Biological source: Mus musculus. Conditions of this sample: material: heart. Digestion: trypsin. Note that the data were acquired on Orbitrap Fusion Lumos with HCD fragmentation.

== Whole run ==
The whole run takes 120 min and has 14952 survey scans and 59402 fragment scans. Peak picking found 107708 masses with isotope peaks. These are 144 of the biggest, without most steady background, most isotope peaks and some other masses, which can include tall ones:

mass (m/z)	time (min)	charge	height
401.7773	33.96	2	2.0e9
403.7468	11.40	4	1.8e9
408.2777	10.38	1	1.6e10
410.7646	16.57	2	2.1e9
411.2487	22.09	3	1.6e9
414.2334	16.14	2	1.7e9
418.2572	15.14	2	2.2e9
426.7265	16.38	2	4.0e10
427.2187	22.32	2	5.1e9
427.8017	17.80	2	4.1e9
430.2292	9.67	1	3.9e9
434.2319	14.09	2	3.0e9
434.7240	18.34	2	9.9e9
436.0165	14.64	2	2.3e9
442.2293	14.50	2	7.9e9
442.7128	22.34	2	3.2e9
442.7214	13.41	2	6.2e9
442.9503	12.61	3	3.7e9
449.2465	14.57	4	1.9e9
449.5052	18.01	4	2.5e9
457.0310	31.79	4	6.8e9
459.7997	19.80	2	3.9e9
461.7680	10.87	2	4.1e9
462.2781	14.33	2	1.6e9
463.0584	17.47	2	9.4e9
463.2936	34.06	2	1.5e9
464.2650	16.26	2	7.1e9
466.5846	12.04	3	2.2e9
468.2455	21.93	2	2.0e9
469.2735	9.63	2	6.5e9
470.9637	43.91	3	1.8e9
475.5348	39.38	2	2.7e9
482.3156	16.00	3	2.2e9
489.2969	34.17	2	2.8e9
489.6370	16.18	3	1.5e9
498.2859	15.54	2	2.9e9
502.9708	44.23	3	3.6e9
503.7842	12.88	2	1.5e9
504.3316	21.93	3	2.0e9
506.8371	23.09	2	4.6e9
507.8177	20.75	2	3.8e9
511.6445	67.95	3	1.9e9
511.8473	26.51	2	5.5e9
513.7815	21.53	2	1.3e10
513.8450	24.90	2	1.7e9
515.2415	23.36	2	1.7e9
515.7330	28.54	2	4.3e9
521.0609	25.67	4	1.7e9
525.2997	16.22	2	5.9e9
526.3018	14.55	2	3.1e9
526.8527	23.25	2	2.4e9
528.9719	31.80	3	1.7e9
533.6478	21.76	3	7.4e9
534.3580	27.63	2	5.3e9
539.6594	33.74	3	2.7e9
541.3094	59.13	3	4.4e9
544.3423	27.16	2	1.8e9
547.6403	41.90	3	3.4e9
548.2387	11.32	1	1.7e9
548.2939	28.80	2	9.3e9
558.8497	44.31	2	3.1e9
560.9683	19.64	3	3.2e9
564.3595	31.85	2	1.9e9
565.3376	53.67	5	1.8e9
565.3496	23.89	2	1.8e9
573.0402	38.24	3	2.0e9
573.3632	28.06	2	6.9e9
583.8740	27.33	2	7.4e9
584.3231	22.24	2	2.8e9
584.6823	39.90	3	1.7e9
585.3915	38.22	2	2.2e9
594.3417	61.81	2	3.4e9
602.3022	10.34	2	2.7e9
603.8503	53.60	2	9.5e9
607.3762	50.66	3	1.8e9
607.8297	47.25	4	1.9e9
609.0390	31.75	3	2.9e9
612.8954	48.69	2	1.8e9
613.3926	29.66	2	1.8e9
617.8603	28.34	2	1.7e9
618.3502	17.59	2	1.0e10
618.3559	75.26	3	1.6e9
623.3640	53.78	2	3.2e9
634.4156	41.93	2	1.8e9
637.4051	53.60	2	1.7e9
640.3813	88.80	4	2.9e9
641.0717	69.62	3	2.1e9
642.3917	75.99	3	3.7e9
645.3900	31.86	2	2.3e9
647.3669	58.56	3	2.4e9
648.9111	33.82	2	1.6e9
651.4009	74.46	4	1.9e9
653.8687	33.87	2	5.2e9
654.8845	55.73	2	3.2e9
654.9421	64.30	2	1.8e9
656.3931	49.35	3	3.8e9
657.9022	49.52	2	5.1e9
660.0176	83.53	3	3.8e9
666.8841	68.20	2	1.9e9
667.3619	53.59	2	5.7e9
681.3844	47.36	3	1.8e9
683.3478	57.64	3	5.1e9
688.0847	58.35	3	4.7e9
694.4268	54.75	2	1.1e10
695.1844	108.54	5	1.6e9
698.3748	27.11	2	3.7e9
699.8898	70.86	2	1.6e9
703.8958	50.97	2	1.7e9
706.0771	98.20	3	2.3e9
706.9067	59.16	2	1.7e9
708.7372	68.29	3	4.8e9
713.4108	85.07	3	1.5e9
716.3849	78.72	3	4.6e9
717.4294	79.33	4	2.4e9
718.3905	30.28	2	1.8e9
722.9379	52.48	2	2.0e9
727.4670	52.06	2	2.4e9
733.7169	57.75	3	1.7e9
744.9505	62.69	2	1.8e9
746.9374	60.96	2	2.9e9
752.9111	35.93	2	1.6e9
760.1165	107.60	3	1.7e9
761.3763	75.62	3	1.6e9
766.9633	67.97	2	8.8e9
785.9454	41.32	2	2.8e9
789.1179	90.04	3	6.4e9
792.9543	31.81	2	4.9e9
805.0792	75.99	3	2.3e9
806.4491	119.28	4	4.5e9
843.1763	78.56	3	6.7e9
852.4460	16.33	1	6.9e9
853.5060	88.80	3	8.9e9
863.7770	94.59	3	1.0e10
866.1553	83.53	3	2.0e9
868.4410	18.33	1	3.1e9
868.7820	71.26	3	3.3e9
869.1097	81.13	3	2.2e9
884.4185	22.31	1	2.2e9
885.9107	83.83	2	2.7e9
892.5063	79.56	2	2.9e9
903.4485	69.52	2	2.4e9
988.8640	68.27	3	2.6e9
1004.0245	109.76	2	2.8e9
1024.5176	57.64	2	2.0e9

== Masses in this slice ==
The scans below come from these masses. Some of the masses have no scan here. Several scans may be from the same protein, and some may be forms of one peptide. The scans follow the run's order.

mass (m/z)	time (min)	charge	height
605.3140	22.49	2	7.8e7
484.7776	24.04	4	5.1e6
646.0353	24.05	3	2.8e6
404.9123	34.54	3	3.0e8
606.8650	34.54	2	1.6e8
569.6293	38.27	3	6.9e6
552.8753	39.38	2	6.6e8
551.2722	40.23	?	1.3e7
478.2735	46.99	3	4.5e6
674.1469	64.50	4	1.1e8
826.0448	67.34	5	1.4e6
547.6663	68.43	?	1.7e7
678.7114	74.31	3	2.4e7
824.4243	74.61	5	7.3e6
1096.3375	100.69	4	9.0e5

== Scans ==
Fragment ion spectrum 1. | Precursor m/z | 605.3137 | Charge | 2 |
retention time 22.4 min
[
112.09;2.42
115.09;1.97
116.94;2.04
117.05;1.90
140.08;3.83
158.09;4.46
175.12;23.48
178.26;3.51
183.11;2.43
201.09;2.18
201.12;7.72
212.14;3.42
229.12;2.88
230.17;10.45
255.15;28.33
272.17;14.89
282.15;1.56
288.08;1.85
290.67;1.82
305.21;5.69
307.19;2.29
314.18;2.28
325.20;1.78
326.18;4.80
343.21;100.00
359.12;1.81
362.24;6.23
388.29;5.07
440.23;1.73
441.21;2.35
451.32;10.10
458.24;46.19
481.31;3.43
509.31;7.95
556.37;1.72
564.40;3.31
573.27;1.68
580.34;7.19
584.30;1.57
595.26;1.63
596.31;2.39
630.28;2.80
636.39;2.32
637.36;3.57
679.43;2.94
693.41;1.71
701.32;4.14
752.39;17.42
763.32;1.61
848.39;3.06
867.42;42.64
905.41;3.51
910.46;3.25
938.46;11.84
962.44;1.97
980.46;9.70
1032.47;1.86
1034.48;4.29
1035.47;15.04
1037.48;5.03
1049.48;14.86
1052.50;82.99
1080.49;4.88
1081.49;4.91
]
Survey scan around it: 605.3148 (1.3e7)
Assignment: [TMTpro]-GFAGDDAPR
Confidence: confident
From: Actin, alpha cardiac muscle 1 (Actc1, P68033) (or a close relative)
Fragment annotation:
  112.09 immonium R-NH3
  158.09 y1-NH3
  175.12 y1
  255.15 y2-NH3
  272.17 y2
  288.08 internal GDD
  305.21 cleaved tag
  325.20 y3-H2O
  326.18 y3-NH3
  343.21 y3
  359.12 internal AGDD
  362.24 b1
  440.23 y4-H2O
  441.21 y4-NH3
  458.24 y4
  481.31 a2
  509.31 b2
  573.27 y5
  580.34 b3
  596.31 prec-H2O++
  630.28 y6
  637.36 b4
  701.32 y7
  752.39 b5
  848.39 y8
  867.42 b6
  910.46 a7
  938.46 b7

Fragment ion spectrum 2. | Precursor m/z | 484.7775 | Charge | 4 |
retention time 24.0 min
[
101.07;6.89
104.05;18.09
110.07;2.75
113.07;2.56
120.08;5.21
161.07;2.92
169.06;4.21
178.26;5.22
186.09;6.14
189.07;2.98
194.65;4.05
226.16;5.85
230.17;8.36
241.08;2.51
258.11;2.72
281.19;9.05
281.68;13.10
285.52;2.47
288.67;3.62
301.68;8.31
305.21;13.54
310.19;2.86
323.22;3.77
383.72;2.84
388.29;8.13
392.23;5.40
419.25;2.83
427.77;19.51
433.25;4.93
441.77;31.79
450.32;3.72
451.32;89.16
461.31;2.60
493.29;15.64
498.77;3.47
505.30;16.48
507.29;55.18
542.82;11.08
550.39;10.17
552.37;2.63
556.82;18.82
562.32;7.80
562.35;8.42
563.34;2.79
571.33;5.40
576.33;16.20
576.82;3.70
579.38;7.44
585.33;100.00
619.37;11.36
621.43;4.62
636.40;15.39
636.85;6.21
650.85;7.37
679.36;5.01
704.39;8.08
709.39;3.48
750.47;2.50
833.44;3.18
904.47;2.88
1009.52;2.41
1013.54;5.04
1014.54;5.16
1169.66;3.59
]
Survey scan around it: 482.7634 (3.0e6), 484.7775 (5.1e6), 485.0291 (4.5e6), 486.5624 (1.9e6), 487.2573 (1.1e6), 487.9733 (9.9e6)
Assignment: [TMTpro]-RHQGVMVGMGQK[TMTpro]
Confidence: confident
From: Actin, alpha cardiac muscle 1 (Actc1, P68033) (or a close relative)
Fragment annotation:
  101.07 immonium Q
  104.05 immonium M
  110.07 immonium H
  161.07 internal GM-CO
  186.09 internal QG
  189.07 internal GM
  226.16 y1++
  281.68 y2-NH3++
  305.21 cleaved tag
  310.19 y3-NH3++
  383.72 b4-NH3++
  392.23 b4++
  433.25 b5-NH3++
  441.77 b5++
  451.32 y1
  498.77 b6-NH3++
  507.29 b6++
  556.82 b7++
  562.35 y2-NH3
  576.82 b8-NH3++
  579.38 y2
  585.33 b8++
  619.37 y3-NH3
  636.40 y3
  650.85 b9++
  679.36 b10++
  1169.66 b8

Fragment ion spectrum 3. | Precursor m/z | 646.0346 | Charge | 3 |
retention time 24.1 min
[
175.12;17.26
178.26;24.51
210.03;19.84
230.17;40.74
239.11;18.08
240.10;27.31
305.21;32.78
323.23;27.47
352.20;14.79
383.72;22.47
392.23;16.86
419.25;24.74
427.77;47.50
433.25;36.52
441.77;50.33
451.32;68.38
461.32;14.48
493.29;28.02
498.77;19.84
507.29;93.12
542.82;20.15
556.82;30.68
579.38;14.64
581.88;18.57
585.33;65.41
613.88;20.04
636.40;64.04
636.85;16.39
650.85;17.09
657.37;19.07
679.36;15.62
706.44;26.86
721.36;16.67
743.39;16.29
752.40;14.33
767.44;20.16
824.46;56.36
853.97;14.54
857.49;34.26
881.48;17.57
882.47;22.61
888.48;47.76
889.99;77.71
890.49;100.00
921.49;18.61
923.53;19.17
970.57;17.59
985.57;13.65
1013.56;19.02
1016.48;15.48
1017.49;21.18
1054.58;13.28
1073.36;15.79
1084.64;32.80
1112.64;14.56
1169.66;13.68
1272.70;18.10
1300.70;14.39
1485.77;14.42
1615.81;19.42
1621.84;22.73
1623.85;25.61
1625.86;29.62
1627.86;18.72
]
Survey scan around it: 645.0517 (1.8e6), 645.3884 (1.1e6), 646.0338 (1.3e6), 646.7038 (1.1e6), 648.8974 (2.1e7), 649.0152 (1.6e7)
The same neutral mass as scan 2, in a different charge state and at about the same time. Recurring here: that scan's b7++, b8, b8++, b9++, b10++, y1, y2 and y3.
Assignment: [TMTpro]-RHQGVMVGMGQK[TMTpro]
Confidence: confident
From: Actin, alpha cardiac muscle 1 (Actc1, P68033) (or a close relative)
Fragment annotation:
  305.21 cleaved tag
  383.72 b4-NH3++
  392.23 b4++
  433.25 b5-NH3++
  441.77 b5++
  451.32 y1
  461.32 b1
  498.77 b6-NH3++
  507.29 b6++
  556.82 b7++
  579.38 y2
  585.33 b8++
  636.40 y3
  650.85 b9++
  679.36 b10++
  743.39 b11++
  767.44 y4
  824.46 y5
  923.53 y6
  985.57 a6
  1013.56 b6
  1054.58 y7
  1084.64 a7
  1112.64 b7
  1169.66 b8
  1272.70 a9
  1300.70 b9
  1485.77 b11

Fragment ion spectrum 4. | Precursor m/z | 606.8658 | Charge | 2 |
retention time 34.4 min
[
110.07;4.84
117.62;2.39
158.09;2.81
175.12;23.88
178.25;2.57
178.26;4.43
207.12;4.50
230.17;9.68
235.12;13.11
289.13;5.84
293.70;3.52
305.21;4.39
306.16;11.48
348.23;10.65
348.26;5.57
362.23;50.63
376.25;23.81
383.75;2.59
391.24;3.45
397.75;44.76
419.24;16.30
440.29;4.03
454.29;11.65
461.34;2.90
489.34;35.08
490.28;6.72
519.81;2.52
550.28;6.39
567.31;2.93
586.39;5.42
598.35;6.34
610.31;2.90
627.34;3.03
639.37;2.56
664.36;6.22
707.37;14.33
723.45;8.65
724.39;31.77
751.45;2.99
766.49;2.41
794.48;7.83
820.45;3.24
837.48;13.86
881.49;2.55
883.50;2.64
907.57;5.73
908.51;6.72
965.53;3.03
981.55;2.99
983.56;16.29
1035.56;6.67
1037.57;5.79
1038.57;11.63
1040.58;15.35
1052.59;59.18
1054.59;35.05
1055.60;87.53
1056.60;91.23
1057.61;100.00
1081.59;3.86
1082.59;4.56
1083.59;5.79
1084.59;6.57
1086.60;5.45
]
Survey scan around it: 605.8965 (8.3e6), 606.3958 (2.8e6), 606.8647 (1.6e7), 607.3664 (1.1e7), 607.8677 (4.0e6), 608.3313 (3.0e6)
Assignment: [TMTpro]-ALPHAIMR
Confidence: confident
From: Actin, alpha cardiac muscle 1 (Actc1, P68033) (or a close relative)
Fragment annotation:
  110.07 immonium H
  158.09 y1-NH3
  175.12 y1
  289.13 y2-NH3
  305.21 cleaved tag
  306.16 y2
  348.26 a1
  362.23 b4++
  376.25 b1
  397.75 b5++
  419.24 y3
  454.29 b6++
  461.34 a2
  489.34 b2
  490.28 y4
  519.81 b7++
  550.28 internal PHAIM
  586.39 b3
  598.35 prec-NH3++
  610.31 y5-NH3
  627.34 y5
  707.37 y6-NH3
  723.45 b4
  724.39 y6
  766.49 a5
  794.48 b5
  820.45 y7-NH3
  837.48 y7
  907.57 b6

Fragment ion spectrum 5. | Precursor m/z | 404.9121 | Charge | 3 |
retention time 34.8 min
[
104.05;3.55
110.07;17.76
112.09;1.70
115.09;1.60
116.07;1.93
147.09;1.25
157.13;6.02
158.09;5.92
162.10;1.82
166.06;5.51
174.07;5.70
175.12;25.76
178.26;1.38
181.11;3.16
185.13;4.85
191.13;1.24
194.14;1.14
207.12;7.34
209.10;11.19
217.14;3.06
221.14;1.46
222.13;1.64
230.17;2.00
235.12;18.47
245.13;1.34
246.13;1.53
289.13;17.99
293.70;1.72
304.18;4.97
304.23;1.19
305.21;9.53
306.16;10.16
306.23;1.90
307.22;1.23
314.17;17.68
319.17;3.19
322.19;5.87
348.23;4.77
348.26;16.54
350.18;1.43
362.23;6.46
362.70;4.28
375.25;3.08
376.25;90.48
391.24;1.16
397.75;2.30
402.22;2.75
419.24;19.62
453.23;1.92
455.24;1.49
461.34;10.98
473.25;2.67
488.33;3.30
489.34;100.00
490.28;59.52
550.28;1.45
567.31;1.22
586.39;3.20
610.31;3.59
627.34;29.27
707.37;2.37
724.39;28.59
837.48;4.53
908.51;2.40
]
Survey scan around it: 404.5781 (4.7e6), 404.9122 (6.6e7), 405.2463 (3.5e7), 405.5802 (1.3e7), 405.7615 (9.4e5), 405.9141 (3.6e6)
Same neutral mass as scan 4, at another charge and at about the same time. Shared peaks include that scan's b5++, y1, y2, y3, y4, y5, y6 and y7.
Assignment: [TMTpro]-ALPHAIMR
Confidence: confident
From: Actin, alpha cardiac muscle 1 (Actc1, P68033) (or a close relative)
Fragment annotation:
  104.05 immonium M
  110.07 immonium H
  112.09 immonium R-NH3
  157.13 internal AI-CO
  158.09 y1-NH3
  175.12 y1
  181.11 internal HA-CO
  185.13 internal AI
  207.12 internal PH-CO
  209.10 internal HA
  217.14 internal IM-CO
  235.12 internal PH
  245.13 internal IM
  289.13 y2-NH3
  305.21 cleaved tag
  306.16 y2
  314.17 y5++
  322.19 internal HAI
  348.26 a1
  362.23 b4++
  362.70 y6++
  376.25 b1
  397.75 b5++
  402.22 y3-NH3
  419.24 y3
  453.23 internal HAIM
  461.34 a2
  473.25 y4-NH3
  489.34 b2
  490.28 y4
  550.28 internal PHAIM
  586.39 b3
  610.31 y5-NH3
  627.34 y5
  707.37 y6-NH3
  724.39 y6
  837.48 y7

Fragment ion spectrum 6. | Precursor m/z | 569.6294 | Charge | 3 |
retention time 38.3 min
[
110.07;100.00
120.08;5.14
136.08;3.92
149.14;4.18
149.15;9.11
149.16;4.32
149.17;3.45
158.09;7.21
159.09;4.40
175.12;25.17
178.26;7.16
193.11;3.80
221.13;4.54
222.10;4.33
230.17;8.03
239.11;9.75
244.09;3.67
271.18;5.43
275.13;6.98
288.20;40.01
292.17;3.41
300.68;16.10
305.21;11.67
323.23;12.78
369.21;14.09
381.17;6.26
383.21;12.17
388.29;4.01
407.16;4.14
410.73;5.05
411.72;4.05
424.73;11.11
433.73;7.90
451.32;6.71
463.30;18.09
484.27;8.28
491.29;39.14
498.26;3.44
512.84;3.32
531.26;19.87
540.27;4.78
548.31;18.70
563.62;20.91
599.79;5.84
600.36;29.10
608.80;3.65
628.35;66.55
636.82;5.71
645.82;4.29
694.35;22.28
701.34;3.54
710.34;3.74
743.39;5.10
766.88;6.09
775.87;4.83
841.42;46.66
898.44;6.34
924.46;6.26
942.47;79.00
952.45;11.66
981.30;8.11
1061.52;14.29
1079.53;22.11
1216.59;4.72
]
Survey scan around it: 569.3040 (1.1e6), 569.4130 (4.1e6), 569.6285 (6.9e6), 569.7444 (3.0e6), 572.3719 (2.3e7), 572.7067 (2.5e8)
Assignment: [TMTpro]-WHHTFYNELR
Confidence: confident
From: Actin, alpha cardiac muscle 1 (Actc1, P68033) (or a close relative)
Fragment annotation:
  110.07 immonium H
  120.08 immonium F
  136.08 immonium Y
  158.09 y1-NH3
  159.09 immonium W
  175.12 y1
  239.11 internal HT
  244.09 internal NE
  271.18 y2-NH3
  275.13 internal HH
  288.20 y2
  305.21 cleaved tag
  383.21 b3++
  407.16 internal YNE
  424.73 b4-H2O++
  433.73 b4++
  463.30 a1
  491.29 b1
  498.26 b5-H2O++
  531.26 y8-H2O++
  540.27 y8++
  563.62 prec-H2O+++
  599.79 y9-H2O++
  600.36 a2
  608.80 y9++
  628.35 b2
  636.82 b7-H2O++
  645.82 b7++
  694.35 y5
  701.34 b8-H2O++
  710.34 b8++
  841.42 y6
  924.46 y7-H2O
  942.47 y7
  1061.52 y8-H2O
  1079.53 y8
  1216.59 y9

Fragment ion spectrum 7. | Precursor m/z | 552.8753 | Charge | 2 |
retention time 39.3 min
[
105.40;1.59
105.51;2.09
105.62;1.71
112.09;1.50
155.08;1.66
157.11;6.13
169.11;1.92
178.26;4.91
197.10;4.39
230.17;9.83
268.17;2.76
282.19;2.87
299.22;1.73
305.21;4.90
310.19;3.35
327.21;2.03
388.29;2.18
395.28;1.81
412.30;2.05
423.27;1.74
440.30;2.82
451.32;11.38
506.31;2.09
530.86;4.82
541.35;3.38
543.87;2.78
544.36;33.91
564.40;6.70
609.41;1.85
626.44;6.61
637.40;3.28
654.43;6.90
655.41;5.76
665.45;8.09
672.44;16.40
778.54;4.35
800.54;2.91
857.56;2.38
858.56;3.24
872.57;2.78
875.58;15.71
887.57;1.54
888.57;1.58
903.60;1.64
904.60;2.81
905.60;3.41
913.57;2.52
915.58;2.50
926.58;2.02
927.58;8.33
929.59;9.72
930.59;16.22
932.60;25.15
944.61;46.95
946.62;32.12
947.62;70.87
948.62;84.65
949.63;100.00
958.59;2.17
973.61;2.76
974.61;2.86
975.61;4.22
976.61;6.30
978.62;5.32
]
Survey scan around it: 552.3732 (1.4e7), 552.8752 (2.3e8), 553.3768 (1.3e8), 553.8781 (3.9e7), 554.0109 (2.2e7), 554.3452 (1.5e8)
Assignment: RGILTLK[TMTpro]
Confidence: tentative
From: Actin, alpha cardiac muscle 1 (Actc1, P68033) (or a close relative), if the peptide is right
Fragment annotation:
  112.09 immonium R-NH3
  197.10 b2-NH3
  299.22 a3
  305.21 cleaved tag
  310.19 b3-NH3
  327.21 b3
  412.30 a4
  423.27 b4-NH3
  440.30 b4
  451.32 y1
  541.35 b5
  543.87 prec-H2O++
  544.36 prec-NH3++
  564.40 y2
  626.44 a6
  637.40 b6-NH3
  654.43 b6
  665.45 y3
  778.54 y4

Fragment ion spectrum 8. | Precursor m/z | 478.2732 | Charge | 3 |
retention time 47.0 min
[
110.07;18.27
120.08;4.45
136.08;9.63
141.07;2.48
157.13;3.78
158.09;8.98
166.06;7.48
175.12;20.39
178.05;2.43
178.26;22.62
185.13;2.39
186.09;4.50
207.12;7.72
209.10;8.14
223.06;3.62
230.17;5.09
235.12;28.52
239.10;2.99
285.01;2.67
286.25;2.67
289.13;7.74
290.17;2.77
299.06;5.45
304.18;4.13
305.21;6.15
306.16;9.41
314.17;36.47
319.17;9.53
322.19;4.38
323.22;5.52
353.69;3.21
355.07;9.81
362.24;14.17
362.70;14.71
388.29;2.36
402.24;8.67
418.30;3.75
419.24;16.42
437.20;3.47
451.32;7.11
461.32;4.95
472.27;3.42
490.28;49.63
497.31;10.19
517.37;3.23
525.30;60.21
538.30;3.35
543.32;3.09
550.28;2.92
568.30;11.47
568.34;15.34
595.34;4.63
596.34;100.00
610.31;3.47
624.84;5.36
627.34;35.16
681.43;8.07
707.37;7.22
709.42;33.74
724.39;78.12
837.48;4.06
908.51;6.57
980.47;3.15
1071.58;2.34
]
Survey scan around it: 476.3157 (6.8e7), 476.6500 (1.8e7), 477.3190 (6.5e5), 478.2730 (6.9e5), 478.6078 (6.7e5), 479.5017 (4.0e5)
Relative to scan 4, this peptide measures about 220.08 Da heavier. The peaks in common include scan 4's y1, y2, y3, y4, y5, y6 and y7. Moved by the same mass, divided by the ion's charge: scan 4's b1 to 596.34 (b3 here), b2 to 709.42 (b4 here), b4++ to 472.27 (b6++ here).
Assignment: [TMTpro]-GYALPHAIMR
Confidence: confident
From: Actin, alpha cardiac muscle 1 (Actc1, P68033) (or a close relative)
Fragment annotation:
  110.07 immonium H
  136.08 immonium Y
  157.13 internal AL-CO
  158.09 y1-NH3
  175.12 y1
  185.13 internal AL
  207.12 internal PH-CO
  209.10 internal HA
  235.12 internal PH
  289.13 y2-NH3
  305.21 cleaved tag
  306.16 y2
  314.17 y5++
  322.19 internal HAI
  362.24 b1
  362.70 y6++
  419.24 y3
  472.27 b6++
  490.28 y4
  497.31 a2
  525.30 b2
  550.28 internal PHAIM
  568.34 a3
  596.34 b3
  610.31 y5-NH3
  627.34 y5
  681.43 a4
  707.37 y6-NH3
  709.42 b4
  724.39 y6
  837.48 y7
  908.51 y8
  1071.58 y9

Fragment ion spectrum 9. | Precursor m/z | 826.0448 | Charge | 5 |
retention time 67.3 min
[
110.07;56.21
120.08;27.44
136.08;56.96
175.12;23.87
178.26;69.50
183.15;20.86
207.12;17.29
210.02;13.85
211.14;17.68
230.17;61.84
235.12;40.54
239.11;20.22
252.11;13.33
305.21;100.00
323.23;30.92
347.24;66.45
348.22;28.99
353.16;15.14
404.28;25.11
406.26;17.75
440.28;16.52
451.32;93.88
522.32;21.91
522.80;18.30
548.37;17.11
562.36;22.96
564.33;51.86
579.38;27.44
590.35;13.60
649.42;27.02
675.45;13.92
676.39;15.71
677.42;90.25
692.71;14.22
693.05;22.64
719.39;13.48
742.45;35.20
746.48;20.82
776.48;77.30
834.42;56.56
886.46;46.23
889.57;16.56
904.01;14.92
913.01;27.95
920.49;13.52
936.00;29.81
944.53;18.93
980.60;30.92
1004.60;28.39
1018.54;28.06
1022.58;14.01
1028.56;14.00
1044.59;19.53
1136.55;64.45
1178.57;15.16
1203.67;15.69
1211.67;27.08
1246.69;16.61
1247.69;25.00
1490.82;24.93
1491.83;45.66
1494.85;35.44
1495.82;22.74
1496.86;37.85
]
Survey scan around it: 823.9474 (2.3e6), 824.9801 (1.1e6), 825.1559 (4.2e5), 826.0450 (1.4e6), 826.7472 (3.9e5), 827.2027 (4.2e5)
Assignment: [TMTpro]-TTGIVLDSGDGVTHNVPIYEGYALPHAIMRLDLAGR
Confidence: fairly confident
From: Actin, alpha cardiac muscle 1 (Actc1, P68033) (or a close relative)
Fragment annotation:
  110.07 immonium H
  136.08 immonium Y
  175.12 y1
  305.21 cleaved tag
  353.16 internal THN
  406.26 b1
  522.80 y9++
  564.33 b3
  649.42 a4
  677.42 b4
  776.48 b5
  886.46 b15++
  889.57 b6
  936.00 b16++
  1004.60 b7
  1044.59 y9

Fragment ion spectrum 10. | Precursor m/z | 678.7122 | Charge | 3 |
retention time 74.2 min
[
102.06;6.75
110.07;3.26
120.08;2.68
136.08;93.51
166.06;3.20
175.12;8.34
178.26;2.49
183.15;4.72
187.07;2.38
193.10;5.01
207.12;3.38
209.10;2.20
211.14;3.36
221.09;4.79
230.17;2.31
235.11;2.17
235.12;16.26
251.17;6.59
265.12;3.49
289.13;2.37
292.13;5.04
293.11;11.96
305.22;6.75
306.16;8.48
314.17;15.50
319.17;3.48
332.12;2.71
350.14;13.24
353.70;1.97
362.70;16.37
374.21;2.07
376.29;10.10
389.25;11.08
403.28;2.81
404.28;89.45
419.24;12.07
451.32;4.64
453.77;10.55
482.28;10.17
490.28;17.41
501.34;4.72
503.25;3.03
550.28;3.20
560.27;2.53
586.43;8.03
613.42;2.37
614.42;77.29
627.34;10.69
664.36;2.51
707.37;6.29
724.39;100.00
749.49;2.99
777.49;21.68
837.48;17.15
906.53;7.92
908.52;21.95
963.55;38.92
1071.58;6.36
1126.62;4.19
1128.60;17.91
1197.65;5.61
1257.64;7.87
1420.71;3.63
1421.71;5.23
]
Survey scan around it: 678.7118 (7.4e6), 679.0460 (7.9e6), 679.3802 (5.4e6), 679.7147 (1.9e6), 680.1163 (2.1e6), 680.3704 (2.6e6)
Compared with scan 8, the neutral mass is about 601.32 Da heavier. Shared peaks include that scan's y4, y5, y5++, y6, y6++, y7, y8 and y9. Shifted by that mass: scan 8's b1 to 963.55 (b6 here), b2 to 1126.62 (b7 here), b3 to 1197.65 (b8 here).
Assignment: [TMTpro]-VPIYEGYALPHAIMR
Confidence: confident
From: Actin, alpha cardiac muscle 1 (Actc1, P68033) (or a close relative)
Fragment annotation:
  102.06 immonium E
  110.07 immonium H
  136.08 immonium Y
  175.12 y1
  183.15 internal PI-CO
  187.07 internal EG
  193.10 internal GY-CO
  207.12 internal PH-CO
  209.10 internal HA
  211.14 internal PI
  221.09 internal GY
  235.11 internal YA
  235.12 internal PH
  265.12 internal YE-CO
  289.13 y2-NH3
  292.13 internal GYA
  293.11 internal YE
  305.22 cleaved tag
  306.16 y2
  314.17 y5++
  332.12 internal YEG-H2O
  350.14 internal YEG
  362.70 y6++
  374.21 internal PIY
  376.29 a1
  404.28 b1
  419.24 y3
  490.28 y4
  501.34 b2
  503.25 internal PIYE
  550.28 internal PHAIM
  560.27 internal PIYEG
  586.43 a3
  614.42 b3
  627.34 y5
  707.37 y6-NH3
  724.39 y6
  749.49 a4
  777.49 b4
  837.48 y7
  906.53 b5
  908.52 y8
  963.55 b6
  1071.58 y9
  1126.62 b7
  1128.60 y10
  1197.65 b8
  1257.64 y11
  1420.71 y12
  1421.71 y12 isotope

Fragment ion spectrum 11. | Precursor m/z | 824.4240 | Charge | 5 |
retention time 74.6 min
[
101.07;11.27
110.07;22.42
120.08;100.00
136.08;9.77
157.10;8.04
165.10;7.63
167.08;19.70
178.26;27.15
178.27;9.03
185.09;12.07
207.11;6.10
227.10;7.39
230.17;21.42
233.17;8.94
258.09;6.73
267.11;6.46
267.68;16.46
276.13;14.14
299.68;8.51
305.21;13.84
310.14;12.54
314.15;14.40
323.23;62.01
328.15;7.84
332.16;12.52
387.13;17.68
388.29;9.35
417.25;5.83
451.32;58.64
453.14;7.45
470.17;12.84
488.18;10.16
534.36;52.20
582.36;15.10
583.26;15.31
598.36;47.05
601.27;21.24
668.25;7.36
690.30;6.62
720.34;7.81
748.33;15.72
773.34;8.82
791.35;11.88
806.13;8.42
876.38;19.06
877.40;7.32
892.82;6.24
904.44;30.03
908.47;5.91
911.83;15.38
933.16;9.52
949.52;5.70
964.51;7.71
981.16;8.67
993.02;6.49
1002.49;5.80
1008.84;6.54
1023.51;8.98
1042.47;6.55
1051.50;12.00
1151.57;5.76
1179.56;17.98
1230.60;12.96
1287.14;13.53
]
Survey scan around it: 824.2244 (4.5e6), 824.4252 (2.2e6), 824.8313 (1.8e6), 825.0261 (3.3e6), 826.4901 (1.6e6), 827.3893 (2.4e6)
Assignment: [TMTpro]-FRC[Carbamidomethyl]PETLFQPSFIGMESAGIHETTYNSIM[Oxidation]K[TMTpro] picked at isotope +2
Confidence: tentative
Could also be: [TMTpro]-FRC[Carbamidomethyl]PETLFQPSFIGMESAGIH[Oxidation]ETTYNSIMK[TMTpro] picked at isotope +2 (doubtful)
These differ only in where the modification sits.
From: Actin, alpha cardiac muscle 1 (Actc1, P68033) (or a close relative), if the peptide is right
Fragment annotation for the first candidate:
  101.07 immonium Q
  110.07 immonium H
  120.08 immonium F
  136.08 immonium Y
  267.68 y2-CH4SO++
  299.68 y2++
  305.21 cleaved tag
  310.14 internal PET-H2O
  314.15 internal PSF-H2O
  328.15 internal PET
  332.16 internal PSF
  387.13 internal C[Carbamidomethyl]PE
  451.32 y1
  488.18 internal C[Carbamidomethyl]PET
  534.36 y2-CH4SO
  598.36 y2
  964.51 b13++
  993.02 b14++
  1151.57 y18++
  1230.60 b19++
  1287.14 b20++

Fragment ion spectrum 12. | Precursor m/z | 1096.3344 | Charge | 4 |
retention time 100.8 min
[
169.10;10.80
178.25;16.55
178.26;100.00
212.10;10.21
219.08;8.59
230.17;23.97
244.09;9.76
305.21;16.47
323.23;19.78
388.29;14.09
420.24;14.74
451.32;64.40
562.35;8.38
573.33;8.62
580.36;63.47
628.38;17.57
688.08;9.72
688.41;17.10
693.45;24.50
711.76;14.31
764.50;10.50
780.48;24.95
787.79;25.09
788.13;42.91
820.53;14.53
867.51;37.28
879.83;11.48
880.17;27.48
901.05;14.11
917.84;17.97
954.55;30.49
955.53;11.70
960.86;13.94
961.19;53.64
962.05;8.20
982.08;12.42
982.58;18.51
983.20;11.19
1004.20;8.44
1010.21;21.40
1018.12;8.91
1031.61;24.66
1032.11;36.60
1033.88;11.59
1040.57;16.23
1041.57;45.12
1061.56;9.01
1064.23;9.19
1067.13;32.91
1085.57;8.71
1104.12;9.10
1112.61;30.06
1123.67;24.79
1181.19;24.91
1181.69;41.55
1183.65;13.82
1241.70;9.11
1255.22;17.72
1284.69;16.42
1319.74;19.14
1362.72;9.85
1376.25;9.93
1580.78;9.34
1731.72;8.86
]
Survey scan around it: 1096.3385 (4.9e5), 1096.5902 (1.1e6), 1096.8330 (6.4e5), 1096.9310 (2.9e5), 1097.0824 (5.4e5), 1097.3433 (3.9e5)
Assignment: [TMTpro]-DIK[TMTpro]EK[TMTpro]LC[Carbamidomethyl]YVALDFENEM[Oxidation]ATAASSSSLEK[TMTpro]
Confidence: confident
From: Actin, alpha cardiac muscle 1 (Actc1, P68033) (or a close relative)
Fragment annotation:
  219.08 internal M[Oxidation]A
  244.09 internal EN
  305.21 cleaved tag
  420.24 b1
  451.32 y1
  562.35 y2-H2O
  580.36 y2
  688.08 b9+++
  688.41 b9+++ isotope
  693.45 y3
  711.76 b10+++
  780.48 y4
  787.79 b12+++
  788.13 b12+++ isotope
  820.53 b6++
  867.51 y5
  879.83 b14+++
  880.17 b14+++ isotope
  917.84 b15+++
  954.55 y6
  960.86 b16+++
  982.08 b8++
  982.58 b8++ isotope
  1031.61 b9++
  1032.11 b9++ isotope
  1041.57 y7
  1067.13 b10++
  1112.61 y8
  1123.67 b11++
  1181.19 b12++
  1181.69 b12++ isotope
  1183.65 y9
  1284.69 y10

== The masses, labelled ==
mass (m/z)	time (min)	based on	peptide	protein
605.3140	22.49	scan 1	[TMTpro]-GFAGDDAPR	Actc1 (or a close relative)
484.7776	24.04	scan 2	[TMTpro]-RHQGVMVGMGQK[TMTpro]	Actc1 (or a close relative)
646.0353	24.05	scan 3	[TMTpro]-RHQGVMVGMGQK[TMTpro]	Actc1 (or a close relative)
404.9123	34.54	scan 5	[TMTpro]-ALPHAIMR	Actc1 (or a close relative)
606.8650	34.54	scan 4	[TMTpro]-ALPHAIMR	Actc1 (or a close relative)
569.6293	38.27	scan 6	[TMTpro]-WHHTFYNELR	Actc1 (or a close relative)
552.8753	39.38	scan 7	RGILTLK[TMTpro] (only a guess)	Actc1 (or a close relative), if the peptide is right
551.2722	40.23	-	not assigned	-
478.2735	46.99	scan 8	[TMTpro]-GYALPHAIMR	Actc1 (or a close relative)
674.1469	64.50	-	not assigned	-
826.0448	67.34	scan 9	[TMTpro]-TTGIVLDSGDGVTHNVPIYEGYALPHAIMRLDLAGR	Actc1 (or a close relative)
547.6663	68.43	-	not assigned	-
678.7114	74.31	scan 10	[TMTpro]-VPIYEGYALPHAIMR	Actc1 (or a close relative)
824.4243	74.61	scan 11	[TMTpro]-FRC[Carbamidomethyl]PETLFQPSFIGMESAGIHETTYNSIM[Oxidation]K[TMTpro] picked at isotope +2 (uncertain)	Actc1 (or a close relative), if the peptide is right
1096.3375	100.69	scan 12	[TMTpro]-DIK[TMTpro]EK[TMTpro]LC[Carbamidomethyl]YVALDFENEM[Oxidation]ATAASSSSLEK[TMTpro]	Actc1 (or a close relative)

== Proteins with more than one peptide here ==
- Scans 1, 2, 3, 4, 5, 6, 8, 9, 10 and 12: 8 peptides of Actin, alpha cardiac muscle 1 (Actc1, P68033). These scans cover residues 22-30, 41-52, 88-97, 150-185 and 213-240 of its 377 residues. Each could also come from a close relative. Scans 7 and 11 may belong here too.